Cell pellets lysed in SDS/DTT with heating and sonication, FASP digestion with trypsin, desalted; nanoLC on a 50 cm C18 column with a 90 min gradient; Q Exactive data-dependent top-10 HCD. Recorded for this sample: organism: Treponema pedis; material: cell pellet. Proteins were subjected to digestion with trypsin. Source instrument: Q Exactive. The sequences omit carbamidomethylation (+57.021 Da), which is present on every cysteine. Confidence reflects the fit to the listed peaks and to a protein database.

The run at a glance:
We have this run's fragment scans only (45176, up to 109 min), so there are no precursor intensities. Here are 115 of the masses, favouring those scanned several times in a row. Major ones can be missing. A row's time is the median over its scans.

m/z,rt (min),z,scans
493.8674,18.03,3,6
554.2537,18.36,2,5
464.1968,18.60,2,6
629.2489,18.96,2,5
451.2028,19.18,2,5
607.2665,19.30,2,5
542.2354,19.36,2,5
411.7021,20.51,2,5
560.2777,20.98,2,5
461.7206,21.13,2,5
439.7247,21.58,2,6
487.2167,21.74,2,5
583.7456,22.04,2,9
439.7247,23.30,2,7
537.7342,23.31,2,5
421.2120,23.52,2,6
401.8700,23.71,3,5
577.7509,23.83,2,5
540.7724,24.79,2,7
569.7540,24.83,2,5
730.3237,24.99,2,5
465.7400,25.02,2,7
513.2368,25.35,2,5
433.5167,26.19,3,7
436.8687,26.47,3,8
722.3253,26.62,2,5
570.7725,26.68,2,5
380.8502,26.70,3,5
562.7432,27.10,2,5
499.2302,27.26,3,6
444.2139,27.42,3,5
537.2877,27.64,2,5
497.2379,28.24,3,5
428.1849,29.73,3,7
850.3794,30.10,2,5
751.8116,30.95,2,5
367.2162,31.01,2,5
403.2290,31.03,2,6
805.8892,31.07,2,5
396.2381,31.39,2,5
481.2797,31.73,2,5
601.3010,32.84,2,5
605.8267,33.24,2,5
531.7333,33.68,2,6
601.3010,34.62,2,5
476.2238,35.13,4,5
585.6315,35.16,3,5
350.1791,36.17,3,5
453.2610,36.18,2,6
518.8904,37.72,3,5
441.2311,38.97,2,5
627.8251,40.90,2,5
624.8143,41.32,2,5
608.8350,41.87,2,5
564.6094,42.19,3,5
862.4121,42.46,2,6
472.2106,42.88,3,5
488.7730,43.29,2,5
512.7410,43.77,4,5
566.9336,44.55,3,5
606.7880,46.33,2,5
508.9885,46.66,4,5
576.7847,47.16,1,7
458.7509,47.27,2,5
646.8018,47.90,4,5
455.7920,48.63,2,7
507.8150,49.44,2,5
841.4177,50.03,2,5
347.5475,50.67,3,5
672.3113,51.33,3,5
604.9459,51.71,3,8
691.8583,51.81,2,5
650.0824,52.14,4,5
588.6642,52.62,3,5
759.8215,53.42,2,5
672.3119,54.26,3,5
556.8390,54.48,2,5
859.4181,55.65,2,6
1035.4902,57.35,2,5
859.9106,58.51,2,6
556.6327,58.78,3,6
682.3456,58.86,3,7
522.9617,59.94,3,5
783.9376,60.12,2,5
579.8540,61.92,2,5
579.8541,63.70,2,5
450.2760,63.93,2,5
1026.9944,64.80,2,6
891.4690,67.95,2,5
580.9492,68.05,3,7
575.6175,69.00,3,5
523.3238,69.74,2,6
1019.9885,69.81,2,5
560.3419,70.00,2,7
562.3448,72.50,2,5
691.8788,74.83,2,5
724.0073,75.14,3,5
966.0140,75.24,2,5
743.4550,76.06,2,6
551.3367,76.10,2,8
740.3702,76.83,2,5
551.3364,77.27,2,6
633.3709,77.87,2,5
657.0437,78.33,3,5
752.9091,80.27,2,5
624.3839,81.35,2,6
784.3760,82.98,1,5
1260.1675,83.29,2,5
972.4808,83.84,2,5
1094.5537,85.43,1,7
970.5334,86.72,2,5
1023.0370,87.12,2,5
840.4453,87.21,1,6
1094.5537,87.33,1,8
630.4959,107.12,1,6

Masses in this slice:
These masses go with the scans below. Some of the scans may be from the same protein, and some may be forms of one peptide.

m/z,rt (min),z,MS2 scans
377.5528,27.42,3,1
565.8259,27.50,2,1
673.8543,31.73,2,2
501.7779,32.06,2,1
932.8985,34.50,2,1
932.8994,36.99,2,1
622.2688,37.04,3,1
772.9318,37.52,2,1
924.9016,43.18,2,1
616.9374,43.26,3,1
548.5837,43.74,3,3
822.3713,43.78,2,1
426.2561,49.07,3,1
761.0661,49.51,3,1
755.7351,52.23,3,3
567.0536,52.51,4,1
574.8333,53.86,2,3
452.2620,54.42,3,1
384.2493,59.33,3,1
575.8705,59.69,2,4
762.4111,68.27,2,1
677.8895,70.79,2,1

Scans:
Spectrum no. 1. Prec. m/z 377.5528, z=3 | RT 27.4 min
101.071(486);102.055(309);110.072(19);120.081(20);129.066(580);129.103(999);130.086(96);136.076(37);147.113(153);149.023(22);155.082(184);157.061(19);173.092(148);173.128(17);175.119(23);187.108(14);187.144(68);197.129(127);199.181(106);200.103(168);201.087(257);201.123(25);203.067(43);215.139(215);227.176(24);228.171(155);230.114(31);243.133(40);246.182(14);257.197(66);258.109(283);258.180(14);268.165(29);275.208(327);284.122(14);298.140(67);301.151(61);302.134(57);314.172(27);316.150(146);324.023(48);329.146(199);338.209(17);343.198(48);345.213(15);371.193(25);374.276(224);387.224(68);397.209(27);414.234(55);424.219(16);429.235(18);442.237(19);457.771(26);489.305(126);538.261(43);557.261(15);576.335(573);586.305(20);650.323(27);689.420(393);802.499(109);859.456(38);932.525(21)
Plausible peptides: {"AGAEIISDVKK": "99%"}
Fragment ions: 101.071: a2, 102.055: imm E, 129.066: b2, 129.103: y1-H2O, 130.086: y1-NH3, 147.113: y1, 173.092: AE-CO internal, 173.128: IS-CO internal, 199.181: II-CO internal, 200.103: b3, 201.087: AE internal, 201.123: IS internal, 203.067: SD internal, 215.139: EI-CO internal, 227.176: II internal, 228.171: VK internal, 243.133: EI internal, 257.197: y2-H2O, 258.109: GAE internal, 258.180: y2-NH3, 275.208: y2, 284.122: SDV-H2O internal, 298.140: ISD-H2O internal, 301.151: a4, 302.134: SDV internal, 314.172: AEI internal, 316.150: ISD internal, 329.146: b4, 343.198: DVK internal, 345.213: y6 2+, 371.193: GAEI internal, 374.276: y3, 424.219: b5-H2O, 429.235: IISD internal, 489.305: y4, 576.335: y5, 689.420: y6, 802.499: y7

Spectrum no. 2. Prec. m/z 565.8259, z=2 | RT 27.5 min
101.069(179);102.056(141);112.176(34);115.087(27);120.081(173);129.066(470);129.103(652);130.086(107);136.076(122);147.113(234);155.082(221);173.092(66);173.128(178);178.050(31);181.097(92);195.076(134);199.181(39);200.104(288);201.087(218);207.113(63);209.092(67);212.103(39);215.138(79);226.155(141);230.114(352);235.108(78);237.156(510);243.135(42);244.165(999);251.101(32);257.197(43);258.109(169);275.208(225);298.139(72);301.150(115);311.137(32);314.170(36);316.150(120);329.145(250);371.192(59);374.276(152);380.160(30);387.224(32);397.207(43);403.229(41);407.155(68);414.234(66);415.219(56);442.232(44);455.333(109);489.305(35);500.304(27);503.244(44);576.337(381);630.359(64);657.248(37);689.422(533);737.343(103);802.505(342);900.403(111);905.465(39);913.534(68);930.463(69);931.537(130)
The same neutral mass as scan 1, at another charge and at about the same time. The peaks in common include scan 1's b4, y1, y2, y3, y4, y5, y6 and y7.
Plausible peptides: {"AGAEIISDVKK": "99%"}
Fragment ions: 101.069: a2, 102.056: imm E, 129.066: b2, 129.103: y1-H2O, 130.086: y1-NH3, 147.113: y1, 200.104: b3, 257.197: y2-H2O, 258.109: GAE internal, 275.208: y2, 298.139: ISD-H2O internal, 301.150: a4, 311.137: b4-H2O, 314.170: AEI internal, 316.150: ISD internal, 329.145: b4, 371.192: GAEI internal, 374.276: y3, 414.234: a5, 415.219: ISDV internal, 442.232: b5, 489.305: y4, 576.337: y5, 689.422: y6, 802.505: y7, 913.534: y8-H2O, 931.537: y8

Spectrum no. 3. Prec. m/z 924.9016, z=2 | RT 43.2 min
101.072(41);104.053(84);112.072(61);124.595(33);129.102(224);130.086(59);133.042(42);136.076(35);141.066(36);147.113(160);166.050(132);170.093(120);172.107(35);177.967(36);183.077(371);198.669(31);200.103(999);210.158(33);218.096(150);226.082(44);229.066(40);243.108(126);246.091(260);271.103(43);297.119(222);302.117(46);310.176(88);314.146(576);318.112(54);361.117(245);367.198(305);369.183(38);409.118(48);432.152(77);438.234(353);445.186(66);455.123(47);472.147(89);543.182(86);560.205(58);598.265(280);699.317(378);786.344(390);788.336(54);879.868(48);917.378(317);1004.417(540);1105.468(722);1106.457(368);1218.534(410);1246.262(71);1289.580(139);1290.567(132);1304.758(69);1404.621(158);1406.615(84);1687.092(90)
Plausible peptides: {"AQNMDALTSMSTCAGYK": "99%"}
Fragment ions: 101.072: imm Q, 104.053: imm M, 129.102: y1-H2O, 130.086: y1-NH3, 133.042: imm C(cam), 136.076: imm Y, 147.113: y1, 172.107: a2, 183.077: b2-NH3, 200.103: b2, 218.096: NM-CO internal, 243.108: QN internal, 246.091: NM internal, 297.119: b3-NH3, 310.176: y2, 314.146: b3, 318.112: MDA internal, 361.117: NMD internal, 367.198: y3, 432.152: NMDA internal, 438.234: y4, 445.186: b4, 543.182: b5-NH3, 560.205: b5, 598.265: y5, 699.317: y6, 786.344: y7, 917.378: y8, 1004.417: y9, 1105.468: y10, 1218.534: y11, 1289.580: y12, 1404.621: y13

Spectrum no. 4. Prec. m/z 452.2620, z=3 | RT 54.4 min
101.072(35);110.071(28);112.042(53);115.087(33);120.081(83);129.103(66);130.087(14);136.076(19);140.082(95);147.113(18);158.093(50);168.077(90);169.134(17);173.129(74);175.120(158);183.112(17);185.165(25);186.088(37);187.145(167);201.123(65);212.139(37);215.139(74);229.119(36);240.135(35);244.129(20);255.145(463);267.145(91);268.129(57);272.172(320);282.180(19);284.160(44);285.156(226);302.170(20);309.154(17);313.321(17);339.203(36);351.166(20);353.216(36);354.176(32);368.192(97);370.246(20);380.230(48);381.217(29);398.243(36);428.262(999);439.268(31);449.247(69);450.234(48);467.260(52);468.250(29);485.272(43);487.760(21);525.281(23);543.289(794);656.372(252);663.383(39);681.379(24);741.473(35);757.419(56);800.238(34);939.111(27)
Plausible peptides: {"QGVISLTLDGVPR": "99%"}
Fragment ions: 101.072: a1, 158.093: a2, 168.077: b2-H2O, 173.129: IS-CO internal, 175.120: y1, 183.112: IS-H2O internal, 186.088: b2, 187.145: LT-CO internal, 201.123: IS internal, 215.139: LT internal, 229.119: LD internal, 255.145: y2-NH3, 267.145: b3-H2O, 268.129: b3-NH3, 272.172: y2, 284.160: SLT-H2O internal, 285.156: b3, 302.170: SLT internal, 370.246: a4, 380.230: b4-H2O, 381.217: b4-NH3, 398.243: b4, 428.262: y4, 467.260: b5-H2O, 468.250: b5-NH3, 485.272: b5, 525.281: y5-H2O, 543.289: y5, 656.372: y6, 757.419: y7

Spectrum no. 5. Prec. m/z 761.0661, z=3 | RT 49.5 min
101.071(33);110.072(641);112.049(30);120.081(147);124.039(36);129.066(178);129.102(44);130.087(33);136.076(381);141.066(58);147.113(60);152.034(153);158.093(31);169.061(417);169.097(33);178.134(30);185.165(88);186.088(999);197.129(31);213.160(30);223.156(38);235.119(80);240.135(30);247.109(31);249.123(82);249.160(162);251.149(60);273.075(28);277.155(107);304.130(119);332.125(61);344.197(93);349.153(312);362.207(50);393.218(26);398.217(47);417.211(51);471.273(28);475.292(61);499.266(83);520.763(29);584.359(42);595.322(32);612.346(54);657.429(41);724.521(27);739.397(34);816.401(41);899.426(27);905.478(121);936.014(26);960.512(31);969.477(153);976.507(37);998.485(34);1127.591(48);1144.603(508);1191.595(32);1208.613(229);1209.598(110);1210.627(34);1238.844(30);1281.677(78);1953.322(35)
Plausible peptides: {"GQYLITFIHPAAPVNHEM(+15.99)VK": "90%"}
Fragment ions: 101.071: imm Q, 110.072: imm H, 120.081: imm F, 129.102: y1-H2O, 130.087: y1-NH3, 136.076: imm Y, 147.113: y1, 158.093: a2, 169.061: b2-NH3, 169.097: PA internal, 186.088: b2, 197.129: PV internal, 223.156: IH-CO internal, 235.119: HP internal, 240.135: PAA internal, 249.123: TF internal, 249.160: YL-CO internal, 251.149: IH internal, 277.155: YL internal, 332.125: b3-NH3, 344.197: ITF-H2O internal, 349.153: b3, 362.207: ITF internal, 393.218: y3, 398.217: FIH internal, 475.292: LITF internal, 499.266: TFIH internal, 520.763: y9 2+, 595.322: y5-CH4SO, 969.477: y8, 1191.595: y11-NH3, 1208.613: y11, 1281.677: y12-CH4SO

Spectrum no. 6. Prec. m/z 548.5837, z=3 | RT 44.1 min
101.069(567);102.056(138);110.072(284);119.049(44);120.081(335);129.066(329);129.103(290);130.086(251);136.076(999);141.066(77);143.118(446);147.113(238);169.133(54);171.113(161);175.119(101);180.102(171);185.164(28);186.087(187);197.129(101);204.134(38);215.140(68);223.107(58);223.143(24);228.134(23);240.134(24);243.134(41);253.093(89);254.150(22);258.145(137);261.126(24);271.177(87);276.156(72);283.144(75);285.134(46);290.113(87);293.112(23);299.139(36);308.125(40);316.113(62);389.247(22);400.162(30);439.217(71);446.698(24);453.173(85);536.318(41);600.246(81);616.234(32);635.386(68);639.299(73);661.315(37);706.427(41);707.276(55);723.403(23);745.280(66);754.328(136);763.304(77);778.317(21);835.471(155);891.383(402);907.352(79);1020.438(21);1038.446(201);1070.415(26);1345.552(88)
Plausible peptides: {"GAGLGSYFHDAEYEK": "99%"}
Fragment ions: 101.069: a2, 102.056: imm E, 110.072: imm H, 120.081: imm F, 129.066: b2, 129.103: y1-H2O, 130.086: y1-NH3, 136.076: imm Y, 143.118: GL-CO internal, 147.113: y1, 171.113: GL internal, 186.087: b3, 228.134: GLG internal, 253.093: HD internal, 258.145: y2-H2O, 276.156: y2, 285.134: FH internal, 290.113: GSY-H2O internal, 293.112: EY internal, 308.125: GSY internal, 316.113: DAE internal, 400.162: FHD internal, 439.217: y3, 453.173: HDAE internal, 639.299: y5, 754.328: y6, 891.383: y7, 1020.438: y8-H2O, 1038.446: y8, 1345.552: y11

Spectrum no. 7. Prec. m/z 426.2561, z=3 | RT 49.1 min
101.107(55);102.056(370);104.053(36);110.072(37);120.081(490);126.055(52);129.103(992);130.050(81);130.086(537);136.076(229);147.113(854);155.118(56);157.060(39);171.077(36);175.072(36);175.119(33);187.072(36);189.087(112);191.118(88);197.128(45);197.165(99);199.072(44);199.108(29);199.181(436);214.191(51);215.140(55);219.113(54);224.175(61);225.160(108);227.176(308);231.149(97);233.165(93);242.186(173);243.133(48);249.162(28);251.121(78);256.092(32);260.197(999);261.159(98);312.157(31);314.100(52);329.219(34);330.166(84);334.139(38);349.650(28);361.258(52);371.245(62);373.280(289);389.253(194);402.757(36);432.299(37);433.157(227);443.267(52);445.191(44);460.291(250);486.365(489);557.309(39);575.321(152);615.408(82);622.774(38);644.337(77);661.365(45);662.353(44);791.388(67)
Plausible peptides: {"KLFADSELILK": "99%"}
Fragment ions: 101.107: a1, 102.056: imm E, 120.081: imm F, 129.103: y1-H2O, 130.086: y1-NH3, 147.113: y1, 187.072: AD internal, 191.118: FA-CO internal, 199.181: LI-CO internal, 214.191: a2, 215.140: EL-CO internal, 219.113: FA internal, 224.175: b2-H2O, 225.160: b2-NH3, 227.176: LI internal, 233.165: LF-CO internal, 242.186: b2, 243.133: EL internal, 260.197: y2, 261.159: LF internal, 312.157: SEL-H2O internal, 330.166: SEL internal, 334.139: FAD internal, 361.258: a3, 371.245: b3-H2O, 373.280: y3, 389.253: b3, 432.299: a4, 443.267: b4-NH3, 445.191: DSEL internal, 460.291: b4, 486.365: y4, 557.309: b5-H2O, 575.321: b5, 615.408: y5, 644.337: b6-H2O, 662.353: b6, 791.388: b7

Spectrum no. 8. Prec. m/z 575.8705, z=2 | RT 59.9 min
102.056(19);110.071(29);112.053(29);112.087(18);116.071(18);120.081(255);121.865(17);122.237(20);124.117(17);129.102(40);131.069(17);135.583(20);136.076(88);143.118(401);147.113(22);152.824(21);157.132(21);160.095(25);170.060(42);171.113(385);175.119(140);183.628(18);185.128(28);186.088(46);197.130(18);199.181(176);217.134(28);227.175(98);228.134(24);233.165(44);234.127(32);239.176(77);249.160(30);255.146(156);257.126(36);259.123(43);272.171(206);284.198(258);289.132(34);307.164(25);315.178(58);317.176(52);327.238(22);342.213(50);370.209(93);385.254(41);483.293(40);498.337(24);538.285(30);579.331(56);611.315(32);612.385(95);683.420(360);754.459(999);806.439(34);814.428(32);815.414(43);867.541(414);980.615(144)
Plausible peptides: {"GILIAANLLPR": "99%"}
Fragment ions: 112.087: imm R-NH3, 143.118: a2, 157.132: IA-CO internal, 171.113: b2, 175.119: y1, 185.128: IA internal, 186.088: AN internal, 199.181: IL-CO internal, 227.175: IL internal, 228.134: NL internal, 255.146: y2-NH3, 257.126: AAN internal, 272.171: y2, 284.198: b3, 342.213: y6 2+, 370.209: IAAN internal, 385.254: y3, 498.337: y4, 612.385: y5, 683.420: y6, 754.459: y7, 867.541: y8, 980.615: y9

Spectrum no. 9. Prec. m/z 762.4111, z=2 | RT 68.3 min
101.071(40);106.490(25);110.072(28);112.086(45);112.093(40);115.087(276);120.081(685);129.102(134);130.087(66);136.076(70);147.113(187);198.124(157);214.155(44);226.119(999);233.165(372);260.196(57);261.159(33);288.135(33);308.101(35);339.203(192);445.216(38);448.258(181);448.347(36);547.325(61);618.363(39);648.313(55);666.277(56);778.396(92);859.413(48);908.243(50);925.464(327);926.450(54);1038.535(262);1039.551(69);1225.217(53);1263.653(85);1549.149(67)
Plausible peptides: {"FIPQIFCAVGMIK": "99%"}
Fragment ions: 101.071: imm Q, 120.081: imm F, 129.102: y1-H2O, 130.087: y1-NH3, 147.113: y1, 198.124: PQ-CO internal, 226.119: PQ internal, 233.165: a2, 260.196: y2, 261.159: b2, 288.135: VGM internal, 339.203: IPQ internal, 448.258: y4, 547.325: y5, 618.363: y6, 778.396: y7, 925.464: y8, 1263.653: y11

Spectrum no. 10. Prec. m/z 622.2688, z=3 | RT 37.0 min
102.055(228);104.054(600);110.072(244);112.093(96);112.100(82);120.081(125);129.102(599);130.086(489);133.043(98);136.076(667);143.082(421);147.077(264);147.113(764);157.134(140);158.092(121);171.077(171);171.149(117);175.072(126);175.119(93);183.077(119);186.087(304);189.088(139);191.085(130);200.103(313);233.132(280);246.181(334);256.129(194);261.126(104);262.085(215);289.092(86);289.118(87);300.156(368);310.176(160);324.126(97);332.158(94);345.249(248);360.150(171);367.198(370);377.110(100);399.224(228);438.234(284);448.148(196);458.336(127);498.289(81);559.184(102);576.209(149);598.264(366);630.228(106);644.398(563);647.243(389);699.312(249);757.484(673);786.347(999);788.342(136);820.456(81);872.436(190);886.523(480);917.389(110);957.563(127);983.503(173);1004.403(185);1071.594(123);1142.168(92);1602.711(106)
Compared with scan 3, the neutral mass is about 16.00 Da heavier. The peaks in common include scan 3's y1, y2, y3, y4, y5, y6, y7 and y8. Shifted by that mass: scan 3's b5 to 576.209.
Plausible peptides: {"AQNM(+15.99)DALTSMSTCAGYK": "99%"}
Fragment ions: 104.054: imm M, 129.102: y1-H2O, 130.086: y1-NH3, 133.043: imm C(cam), 136.076: imm Y, 147.077: y2-NH3 2+, 147.113: y1, 171.077: TS-H2O internal, 183.077: b2-NH3, 189.088: TS internal, 200.103: b2, 262.085: NM(+15.99) internal, 300.156: DAL internal, 310.176: y2, 367.198: y3, 377.110: NM(+15.99)D internal, 438.234: y4, 448.148: NM(+15.99)DA internal, 559.184: b5-NH3, 576.209: b5, 598.264: y5, 647.243: b6, 699.312: y6, 786.347: y7, 917.389: y8

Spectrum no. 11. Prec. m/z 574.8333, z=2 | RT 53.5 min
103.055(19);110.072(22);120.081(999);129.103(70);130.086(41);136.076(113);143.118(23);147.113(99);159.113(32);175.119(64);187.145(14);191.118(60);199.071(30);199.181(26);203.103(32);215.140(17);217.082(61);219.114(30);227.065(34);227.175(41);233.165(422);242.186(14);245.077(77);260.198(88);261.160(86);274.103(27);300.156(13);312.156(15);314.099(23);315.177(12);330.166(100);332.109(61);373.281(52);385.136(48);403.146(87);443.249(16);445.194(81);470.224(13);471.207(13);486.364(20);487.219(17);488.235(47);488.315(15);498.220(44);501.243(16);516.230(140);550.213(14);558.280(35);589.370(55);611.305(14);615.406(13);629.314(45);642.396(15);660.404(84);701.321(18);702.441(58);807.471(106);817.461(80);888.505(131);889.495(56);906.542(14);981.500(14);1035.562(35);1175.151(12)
Relative to scan 7, this peptide measures about 128.09 Da lighter. The peaks in common include scan 7's y1, y2, y3, y4 and y5. Shifted by that mass: that scan's b3 to 261.160 (b2 here).
Plausible peptides: {"LFADSELILK": "99%"}
Fragment ions: 120.081: imm F, 129.103: y1-H2O, 130.086: y1-NH3, 147.113: y1, 191.118: FA-CO internal, 199.071: SE-H2O internal, 199.181: LI-CO internal, 217.082: SE internal, 219.114: FA internal, 227.175: LI internal, 233.165: a2, 242.186: y2-H2O, 260.198: y2, 261.160: b2, 274.103: ADS internal, 312.156: SEL-H2O internal, 314.099: DSE-H2O internal, 330.166: SEL internal, 332.109: DSE internal, 373.281: y3, 403.146: ADSE internal, 443.249: SELI internal, 445.194: DSEL internal, 486.364: y4, 615.406: y5, 702.441: y6, 817.461: y7, 888.505: y8, 1035.562: y9

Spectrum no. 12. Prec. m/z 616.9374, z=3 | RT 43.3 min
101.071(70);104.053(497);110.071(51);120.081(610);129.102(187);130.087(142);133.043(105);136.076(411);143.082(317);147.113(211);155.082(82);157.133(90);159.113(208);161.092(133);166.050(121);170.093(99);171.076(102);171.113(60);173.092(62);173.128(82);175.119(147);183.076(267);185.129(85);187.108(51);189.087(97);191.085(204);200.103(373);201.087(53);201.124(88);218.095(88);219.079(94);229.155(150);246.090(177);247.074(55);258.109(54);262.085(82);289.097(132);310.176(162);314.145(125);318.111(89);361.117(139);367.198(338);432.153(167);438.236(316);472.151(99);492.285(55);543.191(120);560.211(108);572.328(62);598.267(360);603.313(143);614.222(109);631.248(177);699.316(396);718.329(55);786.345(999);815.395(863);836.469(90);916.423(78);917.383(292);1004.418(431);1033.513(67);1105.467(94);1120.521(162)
The same neutral mass as scan 3, in a different charge state and at about the same time. The peaks in common include scan 3's y3, y4, y5, y6, y7, y8, y9 and y10.
Plausible peptides: {"AQNMDALTSMSTCAGYK": "99%"}
Fragment ions: 101.071: imm Q, 104.053: imm M, 129.102: y1-H2O, 130.087: y1-NH3, 133.043: imm C(cam), 136.076: imm Y, 147.113: y1, 157.133: AL-CO internal, 161.092: TS-CO internal, 171.076: TS-H2O internal, 183.076: b2-NH3, 185.129: AL internal, 189.087: TS internal, 191.085: SM-CO internal, 200.103: b2, 218.095: NM-CO internal, 219.079: SM internal, 246.090: NM internal, 247.074: MD internal, 262.085: TC internal, 289.097: CAG internal, 310.176: y2, 314.145: b3, 318.111: MDA internal, 361.117: NMD internal, 367.198: y3, 432.153: NMDA internal, 438.236: y4, 543.191: b5-NH3, 560.211: b5, 598.267: y5, 614.222: b6-NH3, 631.248: b6, 699.316: y6, 786.345: y7, 917.383: y8, 1004.418: y9, 1105.467: y10

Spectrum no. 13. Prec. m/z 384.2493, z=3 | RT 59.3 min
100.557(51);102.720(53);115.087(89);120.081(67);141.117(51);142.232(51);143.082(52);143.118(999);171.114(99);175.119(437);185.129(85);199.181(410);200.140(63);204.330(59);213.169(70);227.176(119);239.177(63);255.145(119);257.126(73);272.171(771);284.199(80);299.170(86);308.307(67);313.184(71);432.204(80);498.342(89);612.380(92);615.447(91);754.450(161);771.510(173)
The same neutral mass as scan 8, at another charge. Shared peaks include that scan's b2, b3, y1, y2, y4, y5 and y7.
Plausible peptides: {"GILIAANLLPR": "99%"}
Fragment ions: 115.087: AA-CO internal, 143.082: AA internal, 143.118: a2, 171.114: b2, 175.119: y1, 185.129: IA internal, 199.181: IL-CO internal, 227.176: IL internal, 255.145: y2-NH3, 257.126: AAN internal, 272.171: y2, 284.199: b3, 299.170: ANL internal, 498.342: y4, 612.380: y5, 754.450: y7

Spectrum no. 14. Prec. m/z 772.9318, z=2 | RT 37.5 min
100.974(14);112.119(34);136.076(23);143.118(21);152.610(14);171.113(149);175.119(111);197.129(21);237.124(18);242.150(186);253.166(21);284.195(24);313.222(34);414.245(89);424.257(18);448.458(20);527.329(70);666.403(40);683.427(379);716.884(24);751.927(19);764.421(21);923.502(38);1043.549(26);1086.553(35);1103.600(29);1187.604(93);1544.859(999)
Plausible peptides: {"LGAVTYAADIRPAAR": "90%"}
Fragment ions: 136.076: imm Y, 143.118: a2, 171.113: b2, 175.119: y1, 242.150: b3, 414.245: y4, 424.257: b5-H2O, 666.403: y6-NH3, 683.427: y6, 764.421: precursor-NH3 2+, 923.502: y9-NH3, 1103.600: y10, 1544.859: precursor

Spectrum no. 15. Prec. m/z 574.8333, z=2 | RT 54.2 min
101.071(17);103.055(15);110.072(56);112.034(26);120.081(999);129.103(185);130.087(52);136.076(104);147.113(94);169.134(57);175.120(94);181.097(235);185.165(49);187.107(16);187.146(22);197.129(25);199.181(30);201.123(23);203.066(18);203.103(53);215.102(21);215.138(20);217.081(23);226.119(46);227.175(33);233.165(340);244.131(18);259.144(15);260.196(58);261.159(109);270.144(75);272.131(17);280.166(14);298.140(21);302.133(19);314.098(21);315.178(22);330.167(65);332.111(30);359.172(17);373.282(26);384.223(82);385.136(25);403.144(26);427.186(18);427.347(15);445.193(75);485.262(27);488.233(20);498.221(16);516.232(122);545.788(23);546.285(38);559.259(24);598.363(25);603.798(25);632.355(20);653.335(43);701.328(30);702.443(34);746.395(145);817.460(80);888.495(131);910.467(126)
The same precursor as scan 11. Shared peaks include scan 11's b2, y1, y2, y3, y6, y7 and y8.
Plausible peptides: {"LFADSELILK": "99%"}
Fragment ions: 120.081: imm F, 129.103: y1-H2O, 130.087: y1-NH3, 147.113: y1, 199.181: LI-CO internal, 203.066: DS internal, 217.081: SE internal, 227.175: LI internal, 233.165: a2, 260.196: y2, 261.159: b2, 314.098: DSE-H2O internal, 330.167: SEL internal, 332.111: DSE internal, 373.282: y3, 403.144: ADSE internal, 445.193: DSEL internal, 702.443: y6, 817.460: y7, 888.495: y8

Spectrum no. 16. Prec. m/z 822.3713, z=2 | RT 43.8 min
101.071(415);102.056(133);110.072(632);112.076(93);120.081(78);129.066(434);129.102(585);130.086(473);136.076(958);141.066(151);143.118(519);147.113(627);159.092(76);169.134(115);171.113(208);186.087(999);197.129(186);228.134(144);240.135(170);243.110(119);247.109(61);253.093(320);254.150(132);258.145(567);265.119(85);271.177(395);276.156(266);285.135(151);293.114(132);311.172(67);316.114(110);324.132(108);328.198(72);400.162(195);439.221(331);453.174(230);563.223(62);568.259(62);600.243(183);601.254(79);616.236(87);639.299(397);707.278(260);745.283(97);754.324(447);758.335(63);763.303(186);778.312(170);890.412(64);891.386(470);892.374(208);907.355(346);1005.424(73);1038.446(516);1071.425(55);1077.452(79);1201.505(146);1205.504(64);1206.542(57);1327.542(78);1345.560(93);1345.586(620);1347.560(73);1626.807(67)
Same neutral mass as scan 6, at another charge and at about the same time. Shared peaks include that scan's y1, y2, y3, y5, y6, y7, y8 and y11.
Plausible peptides: {"GAGLGSYFHDAEYEK": "99%"}
Fragment ions: 101.071: a2, 102.056: imm E, 110.072: imm H, 120.081: imm F, 129.066: b2, 129.102: y1-H2O, 130.086: y1-NH3, 136.076: imm Y, 143.118: GL-CO internal, 147.113: y1, 171.113: GL internal, 186.087: b3, 228.134: GLG internal, 253.093: HD internal, 258.145: y2-H2O, 265.119: EY-CO internal, 276.156: y2, 285.135: FH internal, 293.114: EY internal, 316.114: DAE internal, 324.132: HDA internal, 400.162: FHD internal, 439.221: y3, 453.174: HDAE internal, 563.223: YFHD internal, 568.259: y4, 601.254: y9 2+, 639.299: y5, 754.324: y6, 758.335: y13 2+, 890.412: b9, 891.386: y7, 1005.424: b10, 1038.446: y8, 1201.505: y9, 1205.504: b12, 1327.542: y11-H2O, 1345.560: y11

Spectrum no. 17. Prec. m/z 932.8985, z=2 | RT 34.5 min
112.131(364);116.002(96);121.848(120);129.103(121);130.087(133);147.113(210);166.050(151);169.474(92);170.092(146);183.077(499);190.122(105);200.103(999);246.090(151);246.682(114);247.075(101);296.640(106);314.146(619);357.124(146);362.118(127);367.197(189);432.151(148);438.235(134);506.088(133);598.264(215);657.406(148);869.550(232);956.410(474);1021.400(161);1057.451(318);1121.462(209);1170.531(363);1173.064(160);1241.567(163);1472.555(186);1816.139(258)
The same neutral mass as scan 10, at another charge, but 3 min earlier. A modification may sit on another residue here, which would move the fragments between the two sites. Shared peaks include that scan's b2, y1, y3, y4 and y5.
Plausible peptides: {"AQNMDALTSM(+15.99)STCAGYK": "90%"}
Fragment ions: 129.103: y1-H2O, 130.087: y1-NH3, 147.113: y1, 183.077: b2-NH3, 200.103: b2, 246.090: NM internal, 247.075: MD internal, 314.146: b3, 367.197: y3, 438.235: y4, 598.264: y5, 956.410: y9-CH4SO, 1121.462: y10

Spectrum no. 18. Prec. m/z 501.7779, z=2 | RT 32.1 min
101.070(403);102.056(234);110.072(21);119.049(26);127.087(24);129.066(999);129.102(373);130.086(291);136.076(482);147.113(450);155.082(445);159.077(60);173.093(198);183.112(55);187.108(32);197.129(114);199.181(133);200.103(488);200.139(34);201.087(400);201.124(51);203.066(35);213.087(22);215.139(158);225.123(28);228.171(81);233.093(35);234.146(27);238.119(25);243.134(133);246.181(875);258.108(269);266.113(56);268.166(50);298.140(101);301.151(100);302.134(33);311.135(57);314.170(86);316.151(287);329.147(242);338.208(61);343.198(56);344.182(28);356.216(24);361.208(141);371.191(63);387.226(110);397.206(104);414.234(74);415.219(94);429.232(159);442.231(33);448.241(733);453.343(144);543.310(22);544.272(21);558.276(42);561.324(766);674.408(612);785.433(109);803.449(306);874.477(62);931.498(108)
Compared with scan 1, this peptide measures about 128.10 Da lighter. The peaks in common include that scan's b2, b3, b4 and y1. Shifted by that mass: that scan's y3 to 246.181 (y2 here), y4 to 361.208 (y3 here), y5 to 448.241 (y4 here), y6 to 561.324 (y5 here), y7 to 674.408 (y6 here).
Plausible peptides: {"AGAEIISDVK": "99%"}
Fragment ions: 101.070: a2, 102.056: imm E, 129.066: b2, 129.102: y1-H2O, 130.086: y1-NH3, 147.113: y1, 173.093: AE-CO internal, 183.112: IS-H2O internal, 200.103: b3, 201.087: AE internal, 201.124: IS internal, 203.066: SD internal, 215.139: EI-CO internal, 225.123: EI-H2O internal, 228.171: y2-H2O, 243.134: EI internal, 246.181: y2, 258.108: GAE internal, 298.140: ISD-H2O internal, 301.151: a4, 302.134: SDV internal, 311.135: b4-H2O, 314.170: AEI internal, 316.151: ISD internal, 329.147: b4, 338.208: EII-H2O internal, 343.198: y3-H2O, 344.182: y3-NH3, 356.216: EII internal, 361.208: y3, 371.191: GAEI internal, 414.234: a5, 415.219: ISDV internal, 429.232: y8-NH3 2+, 442.231: b5, 448.241: y4, 543.310: y5-H2O, 561.324: y5, 674.408: y6, 785.433: y7-H2O, 803.449: y7

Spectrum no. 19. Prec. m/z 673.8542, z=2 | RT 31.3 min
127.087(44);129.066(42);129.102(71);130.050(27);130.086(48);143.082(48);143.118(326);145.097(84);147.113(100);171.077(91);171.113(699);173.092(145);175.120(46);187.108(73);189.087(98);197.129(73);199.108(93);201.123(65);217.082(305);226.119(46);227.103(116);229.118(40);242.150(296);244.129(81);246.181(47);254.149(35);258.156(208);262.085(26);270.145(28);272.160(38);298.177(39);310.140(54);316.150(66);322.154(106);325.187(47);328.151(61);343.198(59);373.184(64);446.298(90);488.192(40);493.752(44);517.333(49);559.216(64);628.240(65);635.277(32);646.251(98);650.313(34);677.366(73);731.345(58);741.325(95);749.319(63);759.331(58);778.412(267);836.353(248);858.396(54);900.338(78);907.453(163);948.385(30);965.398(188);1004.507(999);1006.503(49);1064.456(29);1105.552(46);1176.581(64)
Plausible peptides: {"VAATPETCASLVK": "99%"}
Fragment ions: 129.102: y1-H2O, 130.086: y1-NH3, 143.082: AA internal, 143.118: a2, 145.097: AT-CO internal, 147.113: y1, 171.113: b2, 173.092: AT internal, 199.108: TP internal, 201.123: SL internal, 226.119: AAT-H2O internal, 227.103: PE internal, 242.150: b3, 244.129: AAT internal, 246.181: y2, 254.149: ASL-H2O internal, 262.085: TC internal, 270.145: ATP internal, 272.160: ASL internal, 310.140: TPE-H2O internal, 325.187: b4-H2O, 328.151: TPE internal, 343.198: b4, 446.298: y4, 493.752: y9-H2O 2+, 517.333: y5, 559.216: PETCA internal, 646.251: PETCAS internal, 677.366: y6, 778.412: y7, 907.453: y8, 1004.507: y9, 1105.552: y10, 1176.581: y11

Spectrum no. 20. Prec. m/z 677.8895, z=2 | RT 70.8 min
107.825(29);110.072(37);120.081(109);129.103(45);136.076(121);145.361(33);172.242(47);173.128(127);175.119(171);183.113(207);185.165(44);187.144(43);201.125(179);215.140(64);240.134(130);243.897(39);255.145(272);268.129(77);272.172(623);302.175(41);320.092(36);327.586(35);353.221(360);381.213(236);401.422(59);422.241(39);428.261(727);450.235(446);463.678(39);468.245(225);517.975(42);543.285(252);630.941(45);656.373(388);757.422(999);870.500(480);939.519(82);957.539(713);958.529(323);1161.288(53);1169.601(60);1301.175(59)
Same neutral mass as scan 4, at another charge, but 16 min later. Shared peaks include scan 4's y1, y2, y4, y5, y6 and y7.
Plausible peptides: {"QGVISLTLDGVPR": "99%"}
Fragment ions: 173.128: IS-CO internal, 175.119: y1, 183.113: IS-H2O internal, 187.144: LT-CO internal, 201.125: IS internal, 215.140: LT internal, 255.145: y2-NH3, 268.129: b3-NH3, 272.172: y2, 381.213: b4-NH3, 428.261: y4, 468.245: b5-NH3, 543.285: y5, 656.373: y6, 757.422: y7, 870.500: y8, 939.519: y9-H2O, 957.539: y9

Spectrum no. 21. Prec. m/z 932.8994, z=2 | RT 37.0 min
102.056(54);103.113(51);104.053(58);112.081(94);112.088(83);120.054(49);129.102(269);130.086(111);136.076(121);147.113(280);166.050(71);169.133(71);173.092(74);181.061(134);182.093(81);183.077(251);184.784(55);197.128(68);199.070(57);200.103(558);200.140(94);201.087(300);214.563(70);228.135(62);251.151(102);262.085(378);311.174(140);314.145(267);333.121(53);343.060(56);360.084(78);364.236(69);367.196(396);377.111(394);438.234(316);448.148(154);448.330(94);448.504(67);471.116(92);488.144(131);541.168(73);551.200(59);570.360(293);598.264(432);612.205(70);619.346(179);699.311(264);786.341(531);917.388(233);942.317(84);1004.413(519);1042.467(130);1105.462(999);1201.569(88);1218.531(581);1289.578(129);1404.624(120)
The same neutral mass as scan 10, at another charge and at about the same time. Recurring here: that scan's b2, y1, y3, y4, y5, y6, y7 and y8.
Plausible peptides: {"AQNM(+15.99)DALTSMSTCAGYK": "99%"}
Fragment ions: 104.053: imm M, 129.102: y1-H2O, 130.086: y1-NH3, 136.076: imm Y, 147.113: y1, 182.093: b2-H2O, 183.077: b2-NH3, 200.103: b2, 262.085: NM(+15.99) internal, 314.145: b3, 333.121: TCA internal, 367.196: y3, 377.111: NM(+15.99)D internal, 438.234: y4, 448.148: NM(+15.99)DA internal, 598.264: y5, 699.311: y6, 786.341: y7, 917.388: y8, 1004.413: y9, 1105.462: y10, 1218.531: y11, 1289.578: y12, 1404.624: y13

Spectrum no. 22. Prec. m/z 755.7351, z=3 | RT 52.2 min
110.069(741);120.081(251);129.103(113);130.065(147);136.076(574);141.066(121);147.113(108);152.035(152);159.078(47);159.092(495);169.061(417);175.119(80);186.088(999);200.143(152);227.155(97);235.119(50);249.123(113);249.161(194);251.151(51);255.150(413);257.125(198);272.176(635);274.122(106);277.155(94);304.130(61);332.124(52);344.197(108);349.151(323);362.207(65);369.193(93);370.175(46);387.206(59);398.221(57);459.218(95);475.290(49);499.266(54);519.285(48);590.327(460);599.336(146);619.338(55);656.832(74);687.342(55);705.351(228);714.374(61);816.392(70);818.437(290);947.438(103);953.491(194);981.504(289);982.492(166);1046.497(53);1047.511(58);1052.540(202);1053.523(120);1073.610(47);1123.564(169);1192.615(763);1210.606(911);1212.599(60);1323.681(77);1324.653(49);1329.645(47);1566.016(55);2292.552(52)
Compared with scan 5, this peptide measures about 15.99 Da lighter. The peaks in common include that scan's b2, b3 and y1. Moved by the same mass: that scan's y8 to 953.491, y11 to 1192.615.
Plausible peptides: {"GQYLITFIHPAAPVNHEMVK": "90%"}
Fragment ions: 120.081: imm F, 129.103: y1-H2O, 136.076: imm Y, 147.113: y1, 169.061: b2-NH3, 186.088: b2, 332.124: b3-NH3, 344.197: ITF-H2O internal, 349.151: b3, 362.207: ITF internal, 398.221: FIH internal, 475.290: LITF internal, 499.266: TFIH internal, 656.832: y12-NH3 2+, 953.491: y8, 1192.615: y11
Likely co-fragmented peptide: WLSAAYIDASTGVR [z=2] - 175.119: y1, 387.206: b3, 519.285: y5, 590.327: y6, 705.351: y7, 818.437: y8, 981.504: y9, 1052.540: y10, 1210.606: y12

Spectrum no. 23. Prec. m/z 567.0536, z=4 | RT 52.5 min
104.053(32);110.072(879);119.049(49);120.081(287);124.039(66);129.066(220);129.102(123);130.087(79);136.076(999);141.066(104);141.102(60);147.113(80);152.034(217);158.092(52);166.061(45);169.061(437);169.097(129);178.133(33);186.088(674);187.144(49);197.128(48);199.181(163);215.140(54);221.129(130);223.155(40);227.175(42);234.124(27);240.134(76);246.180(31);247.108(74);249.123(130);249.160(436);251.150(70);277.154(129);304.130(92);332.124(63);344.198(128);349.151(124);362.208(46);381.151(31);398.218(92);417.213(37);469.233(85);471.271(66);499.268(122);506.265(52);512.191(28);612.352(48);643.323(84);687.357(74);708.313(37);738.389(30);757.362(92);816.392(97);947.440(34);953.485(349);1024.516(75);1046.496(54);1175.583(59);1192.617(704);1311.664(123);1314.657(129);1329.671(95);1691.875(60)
The same neutral mass as scan 22, at another charge and at about the same time. Shared peaks include scan 22's b2, b3, y1, y8 and y11.
Plausible peptides: {"GQYLITFIHPAAPVNHEMVK": "99%"}
Fragment ions: 104.053: imm M, 110.072: imm H, 120.081: imm F, 129.102: y1-H2O, 130.087: y1-NH3, 136.076: imm Y, 141.102: PA-CO internal, 147.113: y1, 158.092: a2, 169.061: b2-NH3, 169.097: PA internal, 186.088: b2, 187.144: IT-CO internal, 197.128: PV internal, 199.181: LI-CO internal, 215.140: IT internal, 221.129: TF-CO internal, 223.155: IH-CO internal, 227.175: LI internal, 240.134: PAA internal, 246.180: y2, 249.123: TF internal, 249.160: YL-CO internal, 251.150: IH internal, 277.154: YL internal, 332.124: b3-NH3, 344.198: ITF-H2O internal, 349.151: b3, 362.208: ITF internal, 381.151: NHE internal, 398.218: FIH internal, 499.268: TFIH internal, 506.265: y4, 512.191: NHEM internal, 643.323: y5, 708.313: PVNHEM internal, 757.362: y6, 953.485: y8, 1024.516: y9, 1175.583: y11-NH3, 1192.617: y11, 1311.664: y12-H2O, 1329.671: y12

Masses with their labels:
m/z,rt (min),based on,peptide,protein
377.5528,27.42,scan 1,AGAEIISDVKK,proton-translocating NAD(P)(+) transhydrogenase (S5ZNP3)
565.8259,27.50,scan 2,AGAEIISDVKK,proton-translocating NAD(P)(+) transhydrogenase (S5ZNP3)
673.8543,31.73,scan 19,VAATPETCASLVK,proton-translocating NAD(P)(+) transhydrogenase (S5ZNP3)
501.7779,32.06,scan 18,AGAEIISDVK,proton-translocating NAD(P)(+) transhydrogenase (S5ZNP3)
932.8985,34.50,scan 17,AQNMDALTSM(+15.99)STCAGYK,proton-translocating NAD(P)(+) transhydrogenase (S5ZNP3)
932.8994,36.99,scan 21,AQNM(+15.99)DALTSMSTCAGYK,proton-translocating NAD(P)(+) transhydrogenase (S5ZNP3)
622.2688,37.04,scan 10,AQNM(+15.99)DALTSMSTCAGYK,proton-translocating NAD(P)(+) transhydrogenase (S5ZNP3)
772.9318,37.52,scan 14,LGAVTYAADIRPAAR,proton-translocating NAD(P)(+) transhydrogenase (S5ZNP3)
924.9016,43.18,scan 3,AQNMDALTSMSTCAGYK,proton-translocating NAD(P)(+) transhydrogenase (S5ZNP3)
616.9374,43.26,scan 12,AQNMDALTSMSTCAGYK,proton-translocating NAD(P)(+) transhydrogenase (S5ZNP3)
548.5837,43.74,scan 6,GAGLGSYFHDAEYEK,proton-translocating NAD(P)(+) transhydrogenase (S5ZNP3)
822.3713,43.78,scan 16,GAGLGSYFHDAEYEK,proton-translocating NAD(P)(+) transhydrogenase (S5ZNP3)
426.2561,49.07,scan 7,KLFADSELILK,proton-translocating NAD(P)(+) transhydrogenase (S5ZNP3)
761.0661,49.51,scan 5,GQYLITFIHPAAPVNHEM(+15.99)VK,proton-translocating NAD(P)(+) transhydrogenase (S5ZNP3)
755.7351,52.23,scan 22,GQYLITFIHPAAPVNHEMVK,proton-translocating NAD(P)(+) transhydrogenase (S5ZNP3)
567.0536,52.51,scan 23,GQYLITFIHPAAPVNHEMVK,proton-translocating NAD(P)(+) transhydrogenase (S5ZNP3)
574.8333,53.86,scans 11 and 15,LFADSELILK,proton-translocating NAD(P)(+) transhydrogenase (S5ZNP3)
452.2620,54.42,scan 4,QGVISLTLDGVPR,proton-translocating NAD(P)(+) transhydrogenase (S5ZNP3)
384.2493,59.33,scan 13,GILIAANLLPR,proton-translocating NAD(P)(+) transhydrogenase (S5ZNP3)
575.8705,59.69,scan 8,GILIAANLLPR,proton-translocating NAD(P)(+) transhydrogenase (S5ZNP3)
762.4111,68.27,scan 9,FIPQIFCAVGMIK,proton-translocating NAD(P)(+) transhydrogenase (S5ZNP3)
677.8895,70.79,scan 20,QGVISLTLDGVPR,proton-translocating NAD(P)(+) transhydrogenase (S5ZNP3)

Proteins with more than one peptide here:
- Scans 1, 2, 3, 4, 5, 6, 7, 8, 9, 10, 11, 12, 13, 14, 15, 16, 17, 18, 19, 20, 21, 22 and 23: 12 peptides of proton-translocating NAD(P)(+) transhydrogenase (TPE_1738, S5ZNP3, Treponema pedis). These scans cover residues 7-19, 29-64, 85-104, 109-121, 125-165 and 188-202 of its 376 residues.